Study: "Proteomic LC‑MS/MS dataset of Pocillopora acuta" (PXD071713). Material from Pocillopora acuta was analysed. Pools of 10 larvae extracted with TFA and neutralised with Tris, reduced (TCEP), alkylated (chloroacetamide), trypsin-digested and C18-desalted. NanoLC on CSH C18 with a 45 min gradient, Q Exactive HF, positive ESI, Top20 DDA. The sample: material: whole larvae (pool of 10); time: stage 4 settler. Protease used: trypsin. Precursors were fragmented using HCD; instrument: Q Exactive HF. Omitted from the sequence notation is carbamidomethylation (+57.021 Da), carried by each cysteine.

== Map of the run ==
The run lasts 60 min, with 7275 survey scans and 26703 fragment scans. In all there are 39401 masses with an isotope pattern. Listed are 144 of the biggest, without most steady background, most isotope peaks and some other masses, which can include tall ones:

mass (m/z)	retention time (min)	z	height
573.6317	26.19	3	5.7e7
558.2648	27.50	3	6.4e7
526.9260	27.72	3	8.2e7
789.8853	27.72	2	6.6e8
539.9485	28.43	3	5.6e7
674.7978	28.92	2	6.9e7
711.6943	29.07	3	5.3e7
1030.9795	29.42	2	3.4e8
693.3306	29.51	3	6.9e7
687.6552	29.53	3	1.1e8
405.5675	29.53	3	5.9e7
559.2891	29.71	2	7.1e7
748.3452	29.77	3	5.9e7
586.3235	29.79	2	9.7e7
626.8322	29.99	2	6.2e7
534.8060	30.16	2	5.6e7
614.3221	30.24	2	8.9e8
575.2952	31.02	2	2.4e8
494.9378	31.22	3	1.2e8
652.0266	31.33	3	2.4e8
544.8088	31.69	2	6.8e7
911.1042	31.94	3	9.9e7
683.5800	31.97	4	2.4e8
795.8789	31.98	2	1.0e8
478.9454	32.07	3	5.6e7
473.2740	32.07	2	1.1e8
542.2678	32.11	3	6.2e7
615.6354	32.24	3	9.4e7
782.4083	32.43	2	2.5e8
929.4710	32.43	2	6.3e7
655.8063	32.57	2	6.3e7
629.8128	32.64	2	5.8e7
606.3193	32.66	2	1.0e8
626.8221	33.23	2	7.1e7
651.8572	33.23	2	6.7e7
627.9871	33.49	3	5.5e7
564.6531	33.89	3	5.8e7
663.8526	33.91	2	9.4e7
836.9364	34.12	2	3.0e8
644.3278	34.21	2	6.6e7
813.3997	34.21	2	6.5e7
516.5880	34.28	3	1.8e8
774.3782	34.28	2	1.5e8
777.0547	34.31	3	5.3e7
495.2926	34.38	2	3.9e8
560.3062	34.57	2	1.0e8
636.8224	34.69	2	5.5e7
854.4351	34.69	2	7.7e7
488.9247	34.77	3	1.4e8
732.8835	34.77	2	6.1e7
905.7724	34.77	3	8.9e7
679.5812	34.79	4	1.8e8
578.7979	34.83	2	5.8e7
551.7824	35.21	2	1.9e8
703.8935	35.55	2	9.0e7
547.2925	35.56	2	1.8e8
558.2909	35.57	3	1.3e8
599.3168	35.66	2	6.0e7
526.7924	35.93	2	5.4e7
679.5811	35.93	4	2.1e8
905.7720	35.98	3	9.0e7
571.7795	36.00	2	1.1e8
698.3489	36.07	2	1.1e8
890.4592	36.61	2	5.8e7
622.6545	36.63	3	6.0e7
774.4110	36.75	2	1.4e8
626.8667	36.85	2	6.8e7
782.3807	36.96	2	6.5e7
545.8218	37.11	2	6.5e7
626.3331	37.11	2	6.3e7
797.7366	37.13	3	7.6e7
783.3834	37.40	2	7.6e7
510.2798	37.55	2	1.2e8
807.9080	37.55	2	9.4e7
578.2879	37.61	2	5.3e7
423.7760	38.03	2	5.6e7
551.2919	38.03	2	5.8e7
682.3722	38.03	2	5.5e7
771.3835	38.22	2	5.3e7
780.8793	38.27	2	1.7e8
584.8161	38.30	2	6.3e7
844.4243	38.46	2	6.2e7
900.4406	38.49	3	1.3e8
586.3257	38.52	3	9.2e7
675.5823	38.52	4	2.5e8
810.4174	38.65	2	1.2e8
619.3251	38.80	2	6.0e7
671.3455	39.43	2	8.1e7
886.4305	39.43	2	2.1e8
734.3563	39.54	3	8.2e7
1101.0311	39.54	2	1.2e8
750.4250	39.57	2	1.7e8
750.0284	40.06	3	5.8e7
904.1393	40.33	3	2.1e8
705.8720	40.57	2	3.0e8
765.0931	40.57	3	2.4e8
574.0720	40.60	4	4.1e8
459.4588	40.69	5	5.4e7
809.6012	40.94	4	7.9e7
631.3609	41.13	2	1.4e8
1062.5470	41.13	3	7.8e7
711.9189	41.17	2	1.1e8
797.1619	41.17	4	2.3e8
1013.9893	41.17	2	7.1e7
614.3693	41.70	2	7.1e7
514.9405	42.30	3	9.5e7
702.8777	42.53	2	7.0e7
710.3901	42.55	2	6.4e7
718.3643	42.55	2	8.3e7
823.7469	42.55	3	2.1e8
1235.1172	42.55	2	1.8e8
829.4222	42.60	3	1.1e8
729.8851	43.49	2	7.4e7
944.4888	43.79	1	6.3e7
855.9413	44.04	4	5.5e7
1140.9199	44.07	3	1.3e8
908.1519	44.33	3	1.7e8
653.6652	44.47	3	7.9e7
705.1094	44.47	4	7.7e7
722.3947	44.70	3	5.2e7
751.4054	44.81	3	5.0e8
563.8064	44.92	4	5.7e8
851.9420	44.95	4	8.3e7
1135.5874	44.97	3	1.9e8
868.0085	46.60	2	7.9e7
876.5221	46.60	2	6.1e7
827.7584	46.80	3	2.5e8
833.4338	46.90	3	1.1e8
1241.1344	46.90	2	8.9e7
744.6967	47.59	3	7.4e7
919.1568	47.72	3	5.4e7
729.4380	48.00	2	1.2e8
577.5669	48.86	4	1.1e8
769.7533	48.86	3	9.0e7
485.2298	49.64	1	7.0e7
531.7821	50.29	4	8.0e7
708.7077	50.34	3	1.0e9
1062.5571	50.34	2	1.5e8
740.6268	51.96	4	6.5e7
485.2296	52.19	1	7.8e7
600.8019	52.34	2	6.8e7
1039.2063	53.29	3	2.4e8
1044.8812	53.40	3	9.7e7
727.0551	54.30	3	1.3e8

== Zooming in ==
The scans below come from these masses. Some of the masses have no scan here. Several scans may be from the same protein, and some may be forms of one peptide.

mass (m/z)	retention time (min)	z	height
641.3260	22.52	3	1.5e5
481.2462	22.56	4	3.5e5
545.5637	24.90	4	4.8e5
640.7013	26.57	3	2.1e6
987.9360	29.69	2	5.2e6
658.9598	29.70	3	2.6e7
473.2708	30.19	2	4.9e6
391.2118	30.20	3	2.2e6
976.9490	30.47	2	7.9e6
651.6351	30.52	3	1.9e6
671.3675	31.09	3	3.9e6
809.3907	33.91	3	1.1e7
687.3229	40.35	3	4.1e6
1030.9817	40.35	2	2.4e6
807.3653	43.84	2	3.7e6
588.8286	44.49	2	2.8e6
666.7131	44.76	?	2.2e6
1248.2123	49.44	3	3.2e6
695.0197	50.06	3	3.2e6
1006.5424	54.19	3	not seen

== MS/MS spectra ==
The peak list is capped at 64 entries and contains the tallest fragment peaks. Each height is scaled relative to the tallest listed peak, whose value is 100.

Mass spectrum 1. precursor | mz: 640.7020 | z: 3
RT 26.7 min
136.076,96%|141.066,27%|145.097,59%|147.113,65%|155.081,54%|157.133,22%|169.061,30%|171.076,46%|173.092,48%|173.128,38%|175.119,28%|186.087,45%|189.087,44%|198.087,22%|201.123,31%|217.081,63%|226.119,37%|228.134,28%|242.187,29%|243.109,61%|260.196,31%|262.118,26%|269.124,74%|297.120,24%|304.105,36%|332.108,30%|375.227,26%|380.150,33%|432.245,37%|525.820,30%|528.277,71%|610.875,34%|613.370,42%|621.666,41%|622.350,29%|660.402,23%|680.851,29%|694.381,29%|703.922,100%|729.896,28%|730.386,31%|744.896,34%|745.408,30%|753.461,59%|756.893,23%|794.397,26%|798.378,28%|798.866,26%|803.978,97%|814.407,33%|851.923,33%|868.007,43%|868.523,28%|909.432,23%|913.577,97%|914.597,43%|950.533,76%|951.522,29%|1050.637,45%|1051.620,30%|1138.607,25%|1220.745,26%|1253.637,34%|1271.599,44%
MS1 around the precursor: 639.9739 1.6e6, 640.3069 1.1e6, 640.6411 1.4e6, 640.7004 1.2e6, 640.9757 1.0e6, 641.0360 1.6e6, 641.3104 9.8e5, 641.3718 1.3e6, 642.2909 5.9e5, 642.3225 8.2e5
Ion assignments: 147.11 y1, 260.20 y2, 913.58 y8, 1050.64 y9, 525.82 y9^2+, 1220.75 y11, 610.88 y11^2+, 660.40 y12^2+, 703.92 y13^2+, 753.46 y14^2+, 803.98 y15^2+, 868.01 y17^2+, 186.09 b2, 243.11 b3, 242.19 y2-H2O, 169.06 b2-NH3, 297.12 b4-NH3
Possible identities:
1. ANGATVSVGIHPSKVEIIK (0.99)
Probably co-isolated: ATASSSYDSTPDHLIIDK [z=3] - 173.09 b2, 375.23 y3, 950.53 y8, 1138.61 y10, 1253.64 y11

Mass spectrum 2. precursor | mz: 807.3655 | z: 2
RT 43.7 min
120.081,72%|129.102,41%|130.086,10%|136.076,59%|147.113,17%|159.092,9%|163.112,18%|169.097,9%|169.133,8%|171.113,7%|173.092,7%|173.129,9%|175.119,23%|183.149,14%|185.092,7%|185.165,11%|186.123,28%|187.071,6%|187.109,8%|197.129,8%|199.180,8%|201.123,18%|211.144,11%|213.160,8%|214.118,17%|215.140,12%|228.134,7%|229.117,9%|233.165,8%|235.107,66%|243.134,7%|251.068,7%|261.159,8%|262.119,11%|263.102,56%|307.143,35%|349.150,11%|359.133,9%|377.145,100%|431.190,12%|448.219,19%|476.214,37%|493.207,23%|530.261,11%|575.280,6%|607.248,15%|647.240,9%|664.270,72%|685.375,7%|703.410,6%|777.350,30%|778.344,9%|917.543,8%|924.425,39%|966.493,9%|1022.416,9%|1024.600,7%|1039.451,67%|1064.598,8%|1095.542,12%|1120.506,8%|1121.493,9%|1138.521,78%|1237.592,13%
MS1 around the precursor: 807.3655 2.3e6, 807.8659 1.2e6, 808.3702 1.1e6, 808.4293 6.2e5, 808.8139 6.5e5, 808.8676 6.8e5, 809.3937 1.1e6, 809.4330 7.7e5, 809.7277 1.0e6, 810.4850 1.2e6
Ion assignments: 147.11 y1, 307.14 y2, 493.21 y4, 607.25 y5, 664.27 y6, 777.35 y7, 924.43 y8, 1039.45 y9, 1138.52 y10, 1237.59 y11, 263.10 b2, 377.15 b3, 476.21 b4, 575.28 b5, 129.10 y1-H2O, 130.09 y1-NH3, 647.24 y6-NH3, 1022.42 y9-NH3, 1120.51 y10-H2O, 1121.49 y10-NH3, 359.13 b3-H2O, 235.11 a2, 349.15 a3, 448.22 a4, 171.11 LG internal, 186.12 NV-CO internal, 187.07 GE internal, 214.12 NV internal, 233.17 FL-CO internal, 261.16 FL internal, 262.12 FN internal, 120.08 imm(F)
Possible identities:
1. DFNVVDFLGNGECK (0.99)

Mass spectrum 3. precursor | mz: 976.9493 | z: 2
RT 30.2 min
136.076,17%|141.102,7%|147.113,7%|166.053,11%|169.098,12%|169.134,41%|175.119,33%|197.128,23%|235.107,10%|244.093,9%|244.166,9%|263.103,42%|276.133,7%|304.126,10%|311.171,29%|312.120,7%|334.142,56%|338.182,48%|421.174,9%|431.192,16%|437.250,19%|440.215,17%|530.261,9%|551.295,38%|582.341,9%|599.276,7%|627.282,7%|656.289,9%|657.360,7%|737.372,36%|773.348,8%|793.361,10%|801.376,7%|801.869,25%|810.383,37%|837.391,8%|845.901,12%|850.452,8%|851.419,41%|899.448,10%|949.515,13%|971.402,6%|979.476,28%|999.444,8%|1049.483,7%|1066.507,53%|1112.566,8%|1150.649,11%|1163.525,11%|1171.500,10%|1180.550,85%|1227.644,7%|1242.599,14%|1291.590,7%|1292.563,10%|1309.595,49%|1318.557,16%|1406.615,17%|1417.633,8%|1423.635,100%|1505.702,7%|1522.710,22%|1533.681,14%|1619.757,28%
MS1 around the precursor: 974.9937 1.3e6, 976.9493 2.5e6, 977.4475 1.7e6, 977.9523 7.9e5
Ion assignments: 175.12 y1, 338.18 y2, 437.25 y3, 551.30 y4, 737.37 y5, 851.42 y6, 979.48 y7, 1066.51 y8, 1180.55 y9, 1309.60 y10, 1423.64 y11, 1522.71 y12, 1619.76 y13, 810.38 y13^2+, 845.90 y14^2+, 263.10 b2, 334.14 b3, 431.19 b4, 530.26 b5, 773.35 b7, 1049.48 y8-NH3, 1163.53 y9-NH3, 1291.59 y10-H2O, 1292.56 y10-NH3, 1406.62 y11-NH3, 801.38 y13-H2O^2+, 801.87 y13-NH3^2+, 837.39 y14-NH3^2+, 627.28 b6-NH3, 235.11 a2, 141.10 AP-CO internal, 169.10 AP internal, 169.13 PV-CO internal, 197.13 PV internal, 244.09 NE internal, 311.17 PVN internal, 440.22 PVNE internal, 136.08 imm(Y)
Possible identities:
1. FDAPVNENSQNWNVYR (0.99)

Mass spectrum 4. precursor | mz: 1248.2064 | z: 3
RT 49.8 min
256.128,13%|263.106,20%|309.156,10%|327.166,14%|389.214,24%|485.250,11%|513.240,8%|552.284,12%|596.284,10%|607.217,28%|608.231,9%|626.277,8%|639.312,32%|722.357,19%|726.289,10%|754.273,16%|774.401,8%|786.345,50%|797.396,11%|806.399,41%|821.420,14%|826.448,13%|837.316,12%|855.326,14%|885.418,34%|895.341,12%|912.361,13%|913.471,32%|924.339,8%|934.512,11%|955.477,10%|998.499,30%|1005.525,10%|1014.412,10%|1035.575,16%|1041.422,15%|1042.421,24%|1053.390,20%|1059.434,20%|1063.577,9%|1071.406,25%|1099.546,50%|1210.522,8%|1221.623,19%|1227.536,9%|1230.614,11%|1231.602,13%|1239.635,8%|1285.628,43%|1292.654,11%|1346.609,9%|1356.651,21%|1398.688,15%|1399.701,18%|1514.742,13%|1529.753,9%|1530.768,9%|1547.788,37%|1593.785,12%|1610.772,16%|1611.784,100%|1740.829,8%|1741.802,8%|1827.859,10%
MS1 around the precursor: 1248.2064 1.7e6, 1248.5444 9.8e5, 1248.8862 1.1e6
Ion assignments: 389.21 y3, 552.28 y4, 639.31 y5, 786.35 y6, 885.42 y7, 998.50 y8, 1099.55 y9, 1285.63 y10, 1356.65 y11, 1514.74 y13, 1611.78 y14, 806.40 y14^2+, 1740.83 y15, 1827.86 y16, 912.36 b8, 1059.43 b9, 1227.54 b11, 821.42 y7-CH4SO, 1221.62 y10-CH4SO, 1547.79 y14-CH4SO, 1593.79 y14-H2O, 774.40 y14-CH4SO^2+, 797.40 y14-H2O^2+, 895.34 b8-NH3, 1041.42 b9-H2O, 1042.42 b9-NH3, 1210.52 b11-NH3, 256.13 PGT internal, 327.17 PGTA internal, 607.22 PAYCD internal
Possible identities:
1. LFDDYGNSFPAYCDFTSEPGTAWTLVM[Oxidation]SYNQK as its M+2 isotope (0.98)

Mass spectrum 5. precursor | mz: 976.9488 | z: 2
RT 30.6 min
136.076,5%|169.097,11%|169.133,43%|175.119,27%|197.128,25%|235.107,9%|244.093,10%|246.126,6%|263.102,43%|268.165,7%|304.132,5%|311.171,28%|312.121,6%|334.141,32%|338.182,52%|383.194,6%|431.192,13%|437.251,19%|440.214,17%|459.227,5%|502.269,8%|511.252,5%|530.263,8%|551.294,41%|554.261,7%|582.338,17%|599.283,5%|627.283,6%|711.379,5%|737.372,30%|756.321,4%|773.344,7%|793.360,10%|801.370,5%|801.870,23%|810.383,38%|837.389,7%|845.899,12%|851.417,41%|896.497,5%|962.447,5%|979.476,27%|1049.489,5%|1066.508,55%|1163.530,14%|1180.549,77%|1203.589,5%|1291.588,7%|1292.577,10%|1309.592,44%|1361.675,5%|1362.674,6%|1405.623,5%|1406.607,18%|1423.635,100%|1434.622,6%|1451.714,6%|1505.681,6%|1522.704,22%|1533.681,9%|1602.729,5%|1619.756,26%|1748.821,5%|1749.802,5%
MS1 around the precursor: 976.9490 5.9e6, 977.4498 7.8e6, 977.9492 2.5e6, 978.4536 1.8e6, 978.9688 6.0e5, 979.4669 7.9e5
Same precursor as scan 3 and at about the same time. Shared peaks include scan 3's y8, y9, y10, y11, y12, y13, y13^2+ and y14^2+.
Ion assignments: 175.12 y1, 338.18 y2, 437.25 y3, 551.29 y4, 737.37 y5, 851.42 y6, 979.48 y7, 1066.51 y8, 1180.55 y9, 1309.59 y10, 1423.64 y11, 1522.70 y12, 1619.76 y13, 810.38 y13^2+, 845.90 y14^2+, 263.10 b2, 334.14 b3, 431.19 b4, 530.26 b5, 773.34 b7, 962.45 y7-NH3, 1049.49 y8-NH3, 1163.53 y9-NH3, 1291.59 y10-H2O, 1292.58 y10-NH3, 1405.62 y11-H2O, 1406.61 y11-NH3, 1505.68 y12-NH3, 1602.73 y13-NH3, 801.37 y13-H2O^2+, 801.87 y13-NH3^2+, 837.39 y14-NH3^2+, 627.28 b6-NH3, 756.32 b7-NH3, 235.11 a2, 502.27 a5, 169.10 AP internal, 169.13 PV-CO internal, 197.13 PV internal, 244.09 NE internal, 268.17 APV internal, 311.17 PVN internal, 383.19 DAPV internal, 440.21 PVNE internal, 554.26 PVNEN internal, 136.08 imm(Y)
Possible identities:
1. FDAPVNENSQNWNVYR (0.99)

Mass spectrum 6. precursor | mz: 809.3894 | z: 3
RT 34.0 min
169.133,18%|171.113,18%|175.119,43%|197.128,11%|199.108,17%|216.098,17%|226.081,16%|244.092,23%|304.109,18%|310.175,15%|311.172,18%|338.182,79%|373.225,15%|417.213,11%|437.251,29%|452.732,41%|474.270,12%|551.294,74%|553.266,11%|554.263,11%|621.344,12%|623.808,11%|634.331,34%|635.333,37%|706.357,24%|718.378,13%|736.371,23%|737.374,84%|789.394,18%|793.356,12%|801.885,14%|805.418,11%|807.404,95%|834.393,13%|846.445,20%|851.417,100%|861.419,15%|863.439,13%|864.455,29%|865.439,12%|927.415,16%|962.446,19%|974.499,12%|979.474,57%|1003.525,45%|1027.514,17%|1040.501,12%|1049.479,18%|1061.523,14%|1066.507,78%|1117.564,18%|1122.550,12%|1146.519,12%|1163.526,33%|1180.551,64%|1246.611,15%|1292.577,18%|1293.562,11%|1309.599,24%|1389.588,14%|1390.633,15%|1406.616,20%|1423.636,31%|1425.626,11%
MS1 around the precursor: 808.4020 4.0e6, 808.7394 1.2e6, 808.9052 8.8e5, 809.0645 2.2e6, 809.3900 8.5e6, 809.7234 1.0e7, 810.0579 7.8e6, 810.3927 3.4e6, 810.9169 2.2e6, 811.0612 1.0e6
Compared with scan 3, the neutral mass is about 473.26 Da heavier. Shared peaks include that scan's y4, y5, y6, y7, y8, y9, y10 and y11. Moved by the same mass: scan 3's b2 to 736.37 (b6 here), b3 to 807.40 (b7 here), b5 to 1003.53 (b9 here), b7 to 1246.61 (b11 here).
Ion assignments: 175.12 y1, 338.18 y2, 437.25 y3, 551.29 y4, 737.37 y5, 851.42 y6, 979.47 y7, 1066.51 y8, 1180.55 y9, 1309.60 y10, 1423.64 y11, 199.11 b2, 474.27 b4, 621.34 b5, 311.17 b5^2+, 736.37 b6, 807.40 b7, 452.73 b8^2+, 1003.53 b9, 1117.56 b10, 1246.61 b11, 623.81 b11^2+, 834.39 y6-NH3, 962.45 y7-NH3, 1049.48 y8-NH3, 1163.53 y9-NH3, 1292.58 y10-NH3, 1406.62 y11-NH3, 789.39 b7-H2O, 171.11 a2, 169.13 PV-CO internal, 197.13 PV internal, 216.10 SQ internal, 226.08 NE-H2O internal, 244.09 NE internal, 373.23 PFK internal, 706.36 PFKFDA internal
Possible identities:
1. TPFKFDAPVNENSQNWNVYR (0.99)

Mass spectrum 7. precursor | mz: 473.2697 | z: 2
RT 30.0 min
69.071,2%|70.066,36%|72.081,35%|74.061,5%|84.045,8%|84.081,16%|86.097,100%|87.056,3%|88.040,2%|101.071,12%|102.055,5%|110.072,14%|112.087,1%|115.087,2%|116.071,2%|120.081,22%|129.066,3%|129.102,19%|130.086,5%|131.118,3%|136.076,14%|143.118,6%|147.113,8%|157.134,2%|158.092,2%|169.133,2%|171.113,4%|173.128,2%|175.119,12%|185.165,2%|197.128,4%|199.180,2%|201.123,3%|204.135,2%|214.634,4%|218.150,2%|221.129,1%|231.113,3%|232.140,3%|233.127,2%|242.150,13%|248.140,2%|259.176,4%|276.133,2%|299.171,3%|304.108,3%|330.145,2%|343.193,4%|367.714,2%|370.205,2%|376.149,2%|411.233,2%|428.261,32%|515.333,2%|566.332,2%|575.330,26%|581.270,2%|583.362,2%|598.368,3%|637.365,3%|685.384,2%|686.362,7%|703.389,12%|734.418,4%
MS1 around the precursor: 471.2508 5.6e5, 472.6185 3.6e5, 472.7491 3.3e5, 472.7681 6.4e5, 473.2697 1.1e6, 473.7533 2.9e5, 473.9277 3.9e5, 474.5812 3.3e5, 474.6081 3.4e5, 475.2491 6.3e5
Ion assignments: 147.11 y1, 204.14 y2, 171.11 b2, 242.15 b3, 299.17 b4, 370.21 b5, 685.38 b8, 129.10 y1-H2O, 130.09 y1-NH3, 143.12 a2, 74.06 imm(T), 84.08 imm(K-NH3), 86.10 imm(L/I)
Possible identities:
1. GLAGATTLGGK (0.60)
2. another sequence or form (0.40)

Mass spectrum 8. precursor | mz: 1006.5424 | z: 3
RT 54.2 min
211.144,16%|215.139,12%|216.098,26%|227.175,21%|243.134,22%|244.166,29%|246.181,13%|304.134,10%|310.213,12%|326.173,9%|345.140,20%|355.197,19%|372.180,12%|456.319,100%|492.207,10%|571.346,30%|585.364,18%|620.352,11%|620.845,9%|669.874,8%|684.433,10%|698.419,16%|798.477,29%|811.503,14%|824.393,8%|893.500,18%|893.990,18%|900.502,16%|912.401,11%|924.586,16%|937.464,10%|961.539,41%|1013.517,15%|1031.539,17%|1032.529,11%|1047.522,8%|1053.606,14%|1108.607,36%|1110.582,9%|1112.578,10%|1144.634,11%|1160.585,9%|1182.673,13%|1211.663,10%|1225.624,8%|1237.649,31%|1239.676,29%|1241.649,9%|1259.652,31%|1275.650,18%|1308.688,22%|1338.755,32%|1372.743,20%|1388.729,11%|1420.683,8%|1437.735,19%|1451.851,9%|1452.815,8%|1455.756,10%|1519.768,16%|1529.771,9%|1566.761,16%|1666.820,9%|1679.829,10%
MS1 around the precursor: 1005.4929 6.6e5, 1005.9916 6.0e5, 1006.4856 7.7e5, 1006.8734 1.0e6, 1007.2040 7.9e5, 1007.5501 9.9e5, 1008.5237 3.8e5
Ion assignments: 246.18 y2, 456.32 y4, 571.35 y5, 684.43 y6, 798.48 y7, 961.54 y8, 1108.61 y9, 1237.65 y10, 1308.69 y11, 1437.74 y12, 1566.76 y13, 1679.83 y14, 1047.52 y18^2+, 1160.59 y20^2+, 227.18 b2, 698.42 b6, 811.50 b7, 924.59 b8, 1053.61 b9, 1182.67 b10, 1239.68 b11, 620.35 b11^2+, 1338.76 b12, 669.87 b12^2+, 1451.85 b13, 1110.58 b19^2+, 1420.68 y12-NH3, 211.14 PL internal, 215.14 LE-CO internal, 243.13 LE internal, 310.21 PLV internal, 326.17 IDP internal, 372.18 LEE internal
Possible identities:
1. LIIDKDLLEEGVLEEAEFYNIDPLVK (0.90)

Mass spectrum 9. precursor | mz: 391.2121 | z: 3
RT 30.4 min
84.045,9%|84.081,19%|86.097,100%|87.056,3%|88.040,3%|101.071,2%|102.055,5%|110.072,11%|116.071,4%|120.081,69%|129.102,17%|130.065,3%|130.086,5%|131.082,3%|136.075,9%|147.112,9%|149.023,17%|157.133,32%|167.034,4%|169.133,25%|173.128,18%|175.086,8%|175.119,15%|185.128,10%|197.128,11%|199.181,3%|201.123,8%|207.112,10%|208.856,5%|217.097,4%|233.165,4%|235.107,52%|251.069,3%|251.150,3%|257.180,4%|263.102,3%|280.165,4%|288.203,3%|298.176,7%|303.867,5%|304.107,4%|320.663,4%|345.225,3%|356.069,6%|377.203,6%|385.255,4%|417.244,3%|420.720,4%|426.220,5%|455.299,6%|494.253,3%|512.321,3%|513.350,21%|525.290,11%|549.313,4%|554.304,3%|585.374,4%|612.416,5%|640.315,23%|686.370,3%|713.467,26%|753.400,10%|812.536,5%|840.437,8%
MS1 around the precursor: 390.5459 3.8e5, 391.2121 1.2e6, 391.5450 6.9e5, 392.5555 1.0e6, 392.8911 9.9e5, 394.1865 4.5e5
Ion assignments: 175.12 y1, 426.22 y3, 525.29 y4, 640.32 y5, 320.66 y5^2+, 753.40 y6, 377.20 y6^2+, 840.44 y7, 420.72 y7^2+, 494.25 y8^2+, 185.13 b2, 157.13 a2, 173.13 SI-CO internal, 201.12 SI internal, 207.11 FS-CO internal, 217.10 FS-H2O internal, 235.11 FS internal, 86.10 imm(L/I), 87.06 imm(N), 88.04 imm(D), 110.07 imm(H), 120.08 imm(F)
Possible identities:
1. ALFSIDVNHR (0.99)
Probably co-isolated: DFPVTVPLRK [z=3] - 147.11 y1, 263.10 b2, 513.35 y4, 612.42 y5, 713.47 y6, 812.54 y7

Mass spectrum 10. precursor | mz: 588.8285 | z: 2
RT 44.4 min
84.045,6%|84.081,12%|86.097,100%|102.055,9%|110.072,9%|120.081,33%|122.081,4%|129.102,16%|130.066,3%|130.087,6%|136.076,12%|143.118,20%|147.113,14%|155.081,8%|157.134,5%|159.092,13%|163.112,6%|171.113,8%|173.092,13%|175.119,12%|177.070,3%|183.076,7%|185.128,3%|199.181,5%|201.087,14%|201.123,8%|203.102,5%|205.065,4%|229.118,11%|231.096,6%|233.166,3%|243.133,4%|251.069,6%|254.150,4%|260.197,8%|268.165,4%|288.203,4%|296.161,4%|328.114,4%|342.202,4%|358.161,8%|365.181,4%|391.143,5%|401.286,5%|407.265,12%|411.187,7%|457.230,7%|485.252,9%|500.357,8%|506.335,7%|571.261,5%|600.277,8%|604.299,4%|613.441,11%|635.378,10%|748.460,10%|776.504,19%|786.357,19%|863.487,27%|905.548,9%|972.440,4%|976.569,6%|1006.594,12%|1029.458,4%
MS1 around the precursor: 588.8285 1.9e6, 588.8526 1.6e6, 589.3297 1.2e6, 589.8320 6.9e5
Ion assignments: 147.11 y1, 260.20 y2, 407.27 y3, 506.34 y4, 635.38 y5, 748.46 y6, 863.49 y7, 976.57 y8, 201.09 b2, 129.10 y1-H2O, 130.09 y1-NH3, 183.08 b2-H2O, 296.16 b3-H2O, 411.19 b4-H2O, 102.06 a1, 173.09 a2, 157.13 AI-CO internal, 185.13 AI internal, 201.12 ID-CO internal, 229.12 ID internal, 243.13 LE internal, 342.20 IDL internal, 358.16 DLE internal, 457.23 DLEV internal, 84.05 imm(E-H2O), 84.08 imm(K-NH3), 86.10 imm(L/I), 120.08 imm(F)
Possible identities:
1. EAIDLEVFLK (0.99)

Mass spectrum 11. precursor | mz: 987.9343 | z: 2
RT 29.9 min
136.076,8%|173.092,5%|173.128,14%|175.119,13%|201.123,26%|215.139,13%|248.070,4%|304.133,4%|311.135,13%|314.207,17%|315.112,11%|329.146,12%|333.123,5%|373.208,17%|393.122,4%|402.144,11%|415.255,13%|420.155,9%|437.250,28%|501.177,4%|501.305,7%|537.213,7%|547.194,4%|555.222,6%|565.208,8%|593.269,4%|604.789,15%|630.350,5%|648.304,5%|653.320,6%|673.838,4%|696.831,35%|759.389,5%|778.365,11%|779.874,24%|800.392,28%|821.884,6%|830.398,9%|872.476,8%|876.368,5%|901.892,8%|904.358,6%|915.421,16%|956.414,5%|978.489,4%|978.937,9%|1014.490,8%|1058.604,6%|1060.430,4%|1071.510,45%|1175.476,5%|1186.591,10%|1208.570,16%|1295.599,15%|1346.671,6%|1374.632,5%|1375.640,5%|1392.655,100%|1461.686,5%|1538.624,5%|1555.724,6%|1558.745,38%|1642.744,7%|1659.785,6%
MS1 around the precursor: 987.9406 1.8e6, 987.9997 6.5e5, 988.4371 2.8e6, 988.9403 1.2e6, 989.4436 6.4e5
Ion assignments: 175.12 y1, 437.25 y3, 653.32 y5, 800.39 y6, 915.42 y7, 1014.49 y8, 1071.51 y9, 1208.57 y10, 604.79 y10^2+, 1295.60 y11, 648.30 y11^2+, 1392.66 y12, 696.83 y12^2+, 1555.72 y13, 778.37 y13^2+, 1642.74 y14, 821.88 y14^2+, 901.89 y15^2+, 173.09 b2, 333.12 b3, 420.16 b4, 904.36 b8, 1175.48 b11, 1538.62 b14, 1374.63 y12-H2O, 1375.64 y12-NH3, 315.11 b3-H2O, 402.14 b4-H2O, 565.21 b5-H2O, 876.37 a8, 978.94 prec-H2O^2+, 248.07 CS internal, 593.27 PSHGVD internal, 136.08 imm(Y)
Possible identities:
1. ATCSYPSHGVDFTDYVR (0.99)

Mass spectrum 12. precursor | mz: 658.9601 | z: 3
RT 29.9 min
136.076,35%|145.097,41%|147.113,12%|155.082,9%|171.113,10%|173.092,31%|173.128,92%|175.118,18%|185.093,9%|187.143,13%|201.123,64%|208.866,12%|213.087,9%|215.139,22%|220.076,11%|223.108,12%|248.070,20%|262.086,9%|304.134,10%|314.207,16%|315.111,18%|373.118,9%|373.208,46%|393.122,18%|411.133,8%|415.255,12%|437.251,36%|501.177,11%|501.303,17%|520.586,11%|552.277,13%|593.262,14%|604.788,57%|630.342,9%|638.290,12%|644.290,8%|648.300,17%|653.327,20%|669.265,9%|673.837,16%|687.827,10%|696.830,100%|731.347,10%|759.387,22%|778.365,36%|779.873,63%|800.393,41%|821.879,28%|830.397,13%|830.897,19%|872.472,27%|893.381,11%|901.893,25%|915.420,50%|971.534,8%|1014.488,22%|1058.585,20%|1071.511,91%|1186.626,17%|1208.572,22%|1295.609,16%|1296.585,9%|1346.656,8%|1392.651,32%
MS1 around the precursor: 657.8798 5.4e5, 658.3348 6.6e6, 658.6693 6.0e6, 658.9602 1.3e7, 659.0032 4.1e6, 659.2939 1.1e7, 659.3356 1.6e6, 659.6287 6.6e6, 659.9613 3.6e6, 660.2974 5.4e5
Same neutral mass as scan 11, in a different charge state and at about the same time. Recurring here: that scan's y10^2+, y11, y11^2+, y12, y12^2+, y13^2+, y14^2+ and y15^2+.
Ion assignments: 175.12 y1, 437.25 y3, 552.28 y4, 653.33 y5, 800.39 y6, 915.42 y7, 1014.49 y8, 1071.51 y9, 1208.57 y10, 604.79 y10^2+, 1295.61 y11, 648.30 y11^2+, 1392.65 y12, 696.83 y12^2+, 778.37 y13^2+, 821.88 y14^2+, 901.89 y15^2+, 173.09 b2, 687.83 y12-H2O^2+, 893.38 y15-NH3^2+, 155.08 b2-H2O, 315.11 b3-H2O, 145.10 a2, 185.09 PS internal, 220.08 CS-CO internal, 248.07 CS internal, 262.09 TC internal, 393.12 CSY-H2O internal, 411.13 CSY internal, 136.08 imm(Y)
Possible identities:
1. ATCSYPSHGVDFTDYVR (0.99)
Probably co-isolated: SLLTPDCGASVLEEKPEK [z=3] - 147.11 y1, 201.12 b2, 314.21 b3, 373.21 y3, 415.26 b4, 501.30 y4, 630.34 y5, 759.39 y6, 872.47 y7, 971.53 y8, 1186.63 y11, 1346.66 y12

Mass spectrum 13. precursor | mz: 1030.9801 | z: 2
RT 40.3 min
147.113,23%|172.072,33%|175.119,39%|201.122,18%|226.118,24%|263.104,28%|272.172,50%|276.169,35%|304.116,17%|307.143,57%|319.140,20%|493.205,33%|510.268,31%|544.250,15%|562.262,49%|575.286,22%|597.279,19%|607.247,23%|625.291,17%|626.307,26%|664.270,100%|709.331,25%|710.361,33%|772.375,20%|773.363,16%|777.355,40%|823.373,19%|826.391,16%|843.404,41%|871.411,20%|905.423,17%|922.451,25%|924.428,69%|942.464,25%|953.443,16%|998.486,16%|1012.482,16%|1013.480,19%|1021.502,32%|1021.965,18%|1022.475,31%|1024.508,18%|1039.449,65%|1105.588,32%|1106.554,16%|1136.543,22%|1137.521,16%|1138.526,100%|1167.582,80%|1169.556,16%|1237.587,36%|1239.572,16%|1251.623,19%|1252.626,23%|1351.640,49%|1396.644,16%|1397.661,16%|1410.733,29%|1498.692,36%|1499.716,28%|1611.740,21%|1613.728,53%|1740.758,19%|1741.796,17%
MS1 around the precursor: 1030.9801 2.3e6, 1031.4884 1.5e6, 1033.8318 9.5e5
Ion assignments: 147.11 y1, 307.14 y2, 493.21 y4, 607.25 y5, 664.27 y6, 777.36 y7, 924.43 y8, 1039.45 y9, 1138.53 y10, 1237.59 y11, 1351.64 y12, 1498.69 y13, 1613.73 y14, 871.41 y15^2+, 172.07 b2, 319.14 b3, 562.26 b5, 709.33 b6, 823.37 b7, 922.45 b8, 1021.50 b9, 1136.54 b10, 544.25 b5-H2O, 905.42 b8-NH3, 1021.97 prec-NH3^2+, 263.10 DF internal, 276.17 FK internal, 1022.48 prec-NH3^2+ isotope
Possible identities:
1. GNFKDFNVVDFLGNGECK as its M+1 isotope (0.99)

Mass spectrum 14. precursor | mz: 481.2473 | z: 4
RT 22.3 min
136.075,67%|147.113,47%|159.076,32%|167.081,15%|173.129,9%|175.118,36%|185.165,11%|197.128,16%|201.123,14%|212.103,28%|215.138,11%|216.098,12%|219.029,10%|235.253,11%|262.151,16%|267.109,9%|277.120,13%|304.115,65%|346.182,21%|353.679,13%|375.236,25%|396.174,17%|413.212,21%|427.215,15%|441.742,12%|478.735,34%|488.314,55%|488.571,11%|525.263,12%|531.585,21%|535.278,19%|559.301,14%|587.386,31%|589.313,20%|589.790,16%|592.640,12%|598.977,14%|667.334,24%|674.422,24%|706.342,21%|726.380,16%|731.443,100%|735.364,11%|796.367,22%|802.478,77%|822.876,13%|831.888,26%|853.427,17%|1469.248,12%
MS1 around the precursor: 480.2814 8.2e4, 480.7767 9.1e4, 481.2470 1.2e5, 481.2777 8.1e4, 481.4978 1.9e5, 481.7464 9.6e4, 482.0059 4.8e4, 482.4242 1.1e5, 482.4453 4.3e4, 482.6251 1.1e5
Ion assignments: 147.11 y1, 589.31 y5, 726.38 y6, 478.74 y8^2+, 535.28 y9^2+, 706.34 b5, 353.68 b5^2+, 853.43 b6, 427.22 b6^2+, 667.33 b10^2+, 796.37 b12^2+, 831.89 b13^2+, 559.30 b4-H2O, 589.79 b9-H2O^2+, 822.88 b13-H2O^2+, 136.08 imm(Y)
Possible identities:
1. RKYEEFITEHEEAIK (0.99)
Probably co-isolated: ASAGSVLISR [z=2] - 159.08 b2, 175.12 y1, 262.15 y2, 375.24 y3, 488.31 y4, 587.39 y5, 674.42 y6, 731.44 y7, 802.48 y8

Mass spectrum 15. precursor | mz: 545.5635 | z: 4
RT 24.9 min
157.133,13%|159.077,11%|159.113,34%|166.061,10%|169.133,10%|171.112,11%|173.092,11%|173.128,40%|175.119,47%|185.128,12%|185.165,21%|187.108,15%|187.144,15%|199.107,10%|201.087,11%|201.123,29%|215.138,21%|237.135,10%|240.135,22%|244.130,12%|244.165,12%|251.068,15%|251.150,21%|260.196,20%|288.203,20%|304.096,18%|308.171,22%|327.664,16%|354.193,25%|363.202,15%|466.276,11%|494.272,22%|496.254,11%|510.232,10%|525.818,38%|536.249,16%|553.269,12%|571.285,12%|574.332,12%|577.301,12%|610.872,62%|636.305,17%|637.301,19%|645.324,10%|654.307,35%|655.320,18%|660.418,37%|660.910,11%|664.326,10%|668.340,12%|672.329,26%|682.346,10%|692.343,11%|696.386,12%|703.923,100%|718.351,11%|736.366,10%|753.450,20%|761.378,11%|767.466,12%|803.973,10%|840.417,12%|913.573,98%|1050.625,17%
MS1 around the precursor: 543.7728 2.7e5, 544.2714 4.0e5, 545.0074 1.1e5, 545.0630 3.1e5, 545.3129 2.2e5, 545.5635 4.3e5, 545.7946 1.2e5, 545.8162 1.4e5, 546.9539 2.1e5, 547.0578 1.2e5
Ion assignments: 260.20 y2, 187.14 y3^2+, 913.57 y8, 1050.63 y9, 525.82 y9^2+, 610.87 y11^2+, 703.92 y13^2+, 753.45 y14^2+, 803.97 y15^2+, 571.29 b6, 672.33 b7, 240.14 b2-H2O, 553.27 b6-H2O, 327.66 b7-H2O^2+, 840.42 b9-H2O, 244.13 SVG internal, 308.17 GIH internal
Possible identities:
1. EKANGATVSVGIHPSKVEIIK as its M+2 isotope (0.90)

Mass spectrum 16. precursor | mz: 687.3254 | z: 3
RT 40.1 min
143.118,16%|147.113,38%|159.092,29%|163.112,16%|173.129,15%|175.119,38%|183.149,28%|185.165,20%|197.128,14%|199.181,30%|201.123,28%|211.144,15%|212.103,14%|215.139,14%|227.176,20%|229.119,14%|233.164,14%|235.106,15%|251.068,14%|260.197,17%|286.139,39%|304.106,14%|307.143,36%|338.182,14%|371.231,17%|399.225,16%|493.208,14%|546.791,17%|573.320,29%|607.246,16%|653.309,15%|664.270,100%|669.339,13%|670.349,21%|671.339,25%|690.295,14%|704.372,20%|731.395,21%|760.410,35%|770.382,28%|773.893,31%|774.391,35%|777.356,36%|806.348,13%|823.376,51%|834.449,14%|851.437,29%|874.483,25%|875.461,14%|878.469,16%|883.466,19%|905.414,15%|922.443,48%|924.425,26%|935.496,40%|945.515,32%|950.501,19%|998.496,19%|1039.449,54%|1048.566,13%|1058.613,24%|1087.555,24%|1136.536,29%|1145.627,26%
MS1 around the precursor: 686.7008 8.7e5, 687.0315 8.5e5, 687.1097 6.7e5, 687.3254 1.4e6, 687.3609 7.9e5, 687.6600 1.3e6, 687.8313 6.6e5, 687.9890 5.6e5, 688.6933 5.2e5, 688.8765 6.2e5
Relative to scan 2, the neutral mass is about 446.24 Da heavier. Shared peaks include that scan's y1, y2, y4, y5, y6, y7, y8 and y9. Shifted by that mass: scan 2's b3 to 823.38 (b7 here), b4 to 922.44 (b8 here).
Ion assignments: 147.11 y1, 307.14 y2, 493.21 y4, 607.25 y5, 664.27 y6, 777.36 y7, 924.43 y8, 1039.45 y9, 823.38 b7, 922.44 b8, 1136.54 b10, 806.35 b7-NH3, 905.41 b8-NH3
Possible identities:
1. GNFKDFNVVDFLGNGECK (0.99)

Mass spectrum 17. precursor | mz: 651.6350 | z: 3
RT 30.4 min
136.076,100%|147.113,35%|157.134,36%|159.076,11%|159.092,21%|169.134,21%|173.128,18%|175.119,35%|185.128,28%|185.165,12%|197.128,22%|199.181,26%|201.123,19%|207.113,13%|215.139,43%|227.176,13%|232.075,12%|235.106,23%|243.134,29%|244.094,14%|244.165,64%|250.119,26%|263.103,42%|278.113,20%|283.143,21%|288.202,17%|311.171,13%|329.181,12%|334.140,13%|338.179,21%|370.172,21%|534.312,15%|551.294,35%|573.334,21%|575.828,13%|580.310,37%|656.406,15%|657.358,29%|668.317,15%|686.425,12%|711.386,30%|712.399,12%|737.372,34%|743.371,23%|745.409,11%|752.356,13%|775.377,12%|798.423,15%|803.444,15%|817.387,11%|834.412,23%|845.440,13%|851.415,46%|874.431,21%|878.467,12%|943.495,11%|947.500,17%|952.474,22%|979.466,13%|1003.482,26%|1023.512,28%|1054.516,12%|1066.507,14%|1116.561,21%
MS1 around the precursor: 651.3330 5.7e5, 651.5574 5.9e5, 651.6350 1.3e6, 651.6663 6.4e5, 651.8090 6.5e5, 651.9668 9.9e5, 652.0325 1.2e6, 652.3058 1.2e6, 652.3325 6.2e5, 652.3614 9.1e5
Same neutral mass as scan 5, in a different charge state and at about the same time. The peaks in common include scan 5's b3, y1, y2, y4, y5, y6, y7 and y8.
Ion assignments: 175.12 y1, 338.18 y2, 551.29 y4, 737.37 y5, 851.42 y6, 979.47 y7, 1066.51 y8, 263.10 b2, 334.14 b3, 235.11 a2, 311.17 PVN internal, 136.08 imm(Y), 159.09 imm(W)
Possible identities:
1. FDAPVNENSQNWNVYR (0.99)

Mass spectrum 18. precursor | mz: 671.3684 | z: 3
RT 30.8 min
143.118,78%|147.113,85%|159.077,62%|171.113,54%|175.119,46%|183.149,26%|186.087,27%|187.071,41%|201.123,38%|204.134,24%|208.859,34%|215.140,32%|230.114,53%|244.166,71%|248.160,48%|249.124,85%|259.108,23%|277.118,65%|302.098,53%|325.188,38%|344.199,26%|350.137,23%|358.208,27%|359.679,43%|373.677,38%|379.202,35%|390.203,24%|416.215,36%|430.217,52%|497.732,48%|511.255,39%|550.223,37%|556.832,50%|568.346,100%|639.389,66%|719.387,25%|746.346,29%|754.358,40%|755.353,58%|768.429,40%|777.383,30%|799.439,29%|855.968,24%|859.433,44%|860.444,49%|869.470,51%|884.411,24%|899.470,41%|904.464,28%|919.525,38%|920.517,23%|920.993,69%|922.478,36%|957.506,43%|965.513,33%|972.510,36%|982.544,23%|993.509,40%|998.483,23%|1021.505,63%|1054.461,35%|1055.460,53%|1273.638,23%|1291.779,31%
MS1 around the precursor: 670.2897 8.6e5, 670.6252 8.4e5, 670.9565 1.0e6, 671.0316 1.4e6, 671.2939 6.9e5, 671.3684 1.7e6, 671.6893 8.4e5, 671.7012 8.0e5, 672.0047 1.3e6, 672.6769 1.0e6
Ion assignments: 147.11 y1, 204.13 y2, 799.44 b14^2+, 568.35 b10-H2O^2+
Possible identities:
1. SVQGRKLWVVEISDNPGK (0.35)
2. another sequence or form (0.65)

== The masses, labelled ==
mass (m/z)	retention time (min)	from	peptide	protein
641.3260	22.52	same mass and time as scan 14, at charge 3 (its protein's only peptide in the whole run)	RKYEEFITEHEEAIK	Coiled-coil domain-containing protein 91 (A0A3M6TC19) (rests on one peptide)
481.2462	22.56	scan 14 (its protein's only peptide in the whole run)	RKYEEFITEHEEAIK	Coiled-coil domain-containing protein 91 (A0A3M6TC19) (rests on one peptide)
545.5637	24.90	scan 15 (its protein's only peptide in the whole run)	EKANGATVSVGIHPSKVEIIK as its M+2 isotope	KOW domain-containing protein (A0A3M6USA5) (rests on one peptide)
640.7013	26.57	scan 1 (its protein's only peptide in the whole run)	ANGATVSVGIHPSKVEIIK	KOW domain-containing protein (A0A3M6USA5) (rests on one peptide)
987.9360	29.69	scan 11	ATCSYPSHGVDFTDYVR	Fibrinogen C-terminal domain-containing protein (A0A3M6TLC3)
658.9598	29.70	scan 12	ATCSYPSHGVDFTDYVR	Fibrinogen C-terminal domain-containing protein (A0A3M6TLC3)
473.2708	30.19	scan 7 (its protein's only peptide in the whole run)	GLAGATTLGGK (uncertain)	BTB domain-containing protein (A0AAU9X0F8), if the peptide is right (rests on one peptide)
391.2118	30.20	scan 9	ALFSIDVNHR	Translocon-associated protein subunit delta (A0A3M6UH72)
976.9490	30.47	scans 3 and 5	FDAPVNENSQNWNVYR	Fibrinogen C-terminal domain-containing protein (A0A3M6TLC3)
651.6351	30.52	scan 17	FDAPVNENSQNWNVYR	Fibrinogen C-terminal domain-containing protein (A0A3M6TLC3)
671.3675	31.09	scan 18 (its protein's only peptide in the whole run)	SVQGRKLWVVEISDNPGK (only a guess)	Peptidase M14 domain-containing protein (A0A3M6UU44), if the peptide is right (rests on one peptide)
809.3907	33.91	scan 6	TPFKFDAPVNENSQNWNVYR	Fibrinogen C-terminal domain-containing protein (A0A3M6TLC3)
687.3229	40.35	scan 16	GNFKDFNVVDFLGNGECK	Fibrinogen C-terminal domain-containing protein (A0A3M6TLC3)
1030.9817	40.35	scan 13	GNFKDFNVVDFLGNGECK as its M+1 isotope	Fibrinogen C-terminal domain-containing protein (A0A3M6TLC3)
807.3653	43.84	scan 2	DFNVVDFLGNGECK	Fibrinogen C-terminal domain-containing protein (A0A3M6TLC3)
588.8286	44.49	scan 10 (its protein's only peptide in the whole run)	EAIDLEVFLK	Tumor susceptibility gene 101 protein (A0AAU9XFU7) (rests on one peptide)
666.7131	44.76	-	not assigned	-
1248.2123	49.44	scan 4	LFDDYGNSFPAYCDFTSEPGTAWTLVM[Oxidation]SYNQK as its M+2 isotope	Fibrinogen C-terminal domain-containing protein (A0A3M6TLC3)
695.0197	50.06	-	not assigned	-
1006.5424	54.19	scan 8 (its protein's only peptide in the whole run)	LIIDKDLLEEGVLEEAEFYNIDPLVK	BTB domain-containing protein (A0A3M6U3G4) (rests on one peptide)

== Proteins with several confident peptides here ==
- Scans 1 and 15: 2 peptides of KOW domain-containing protein (pdam_00007177, A0A3M6USA5, Pocillopora damicornis). These scans cover residues 88-108 of its 144 residues.
- Scans 2, 3, 4, 5, 6, 11, 12, 13, 16 and 17: 6 peptides of Fibrinogen C-terminal domain-containing protein (pdam_00023543, A0A3M6TLC3, Pocillopora damicornis). These scans cover residues 73-104, 114-133 and 151-185 of its 265 residues.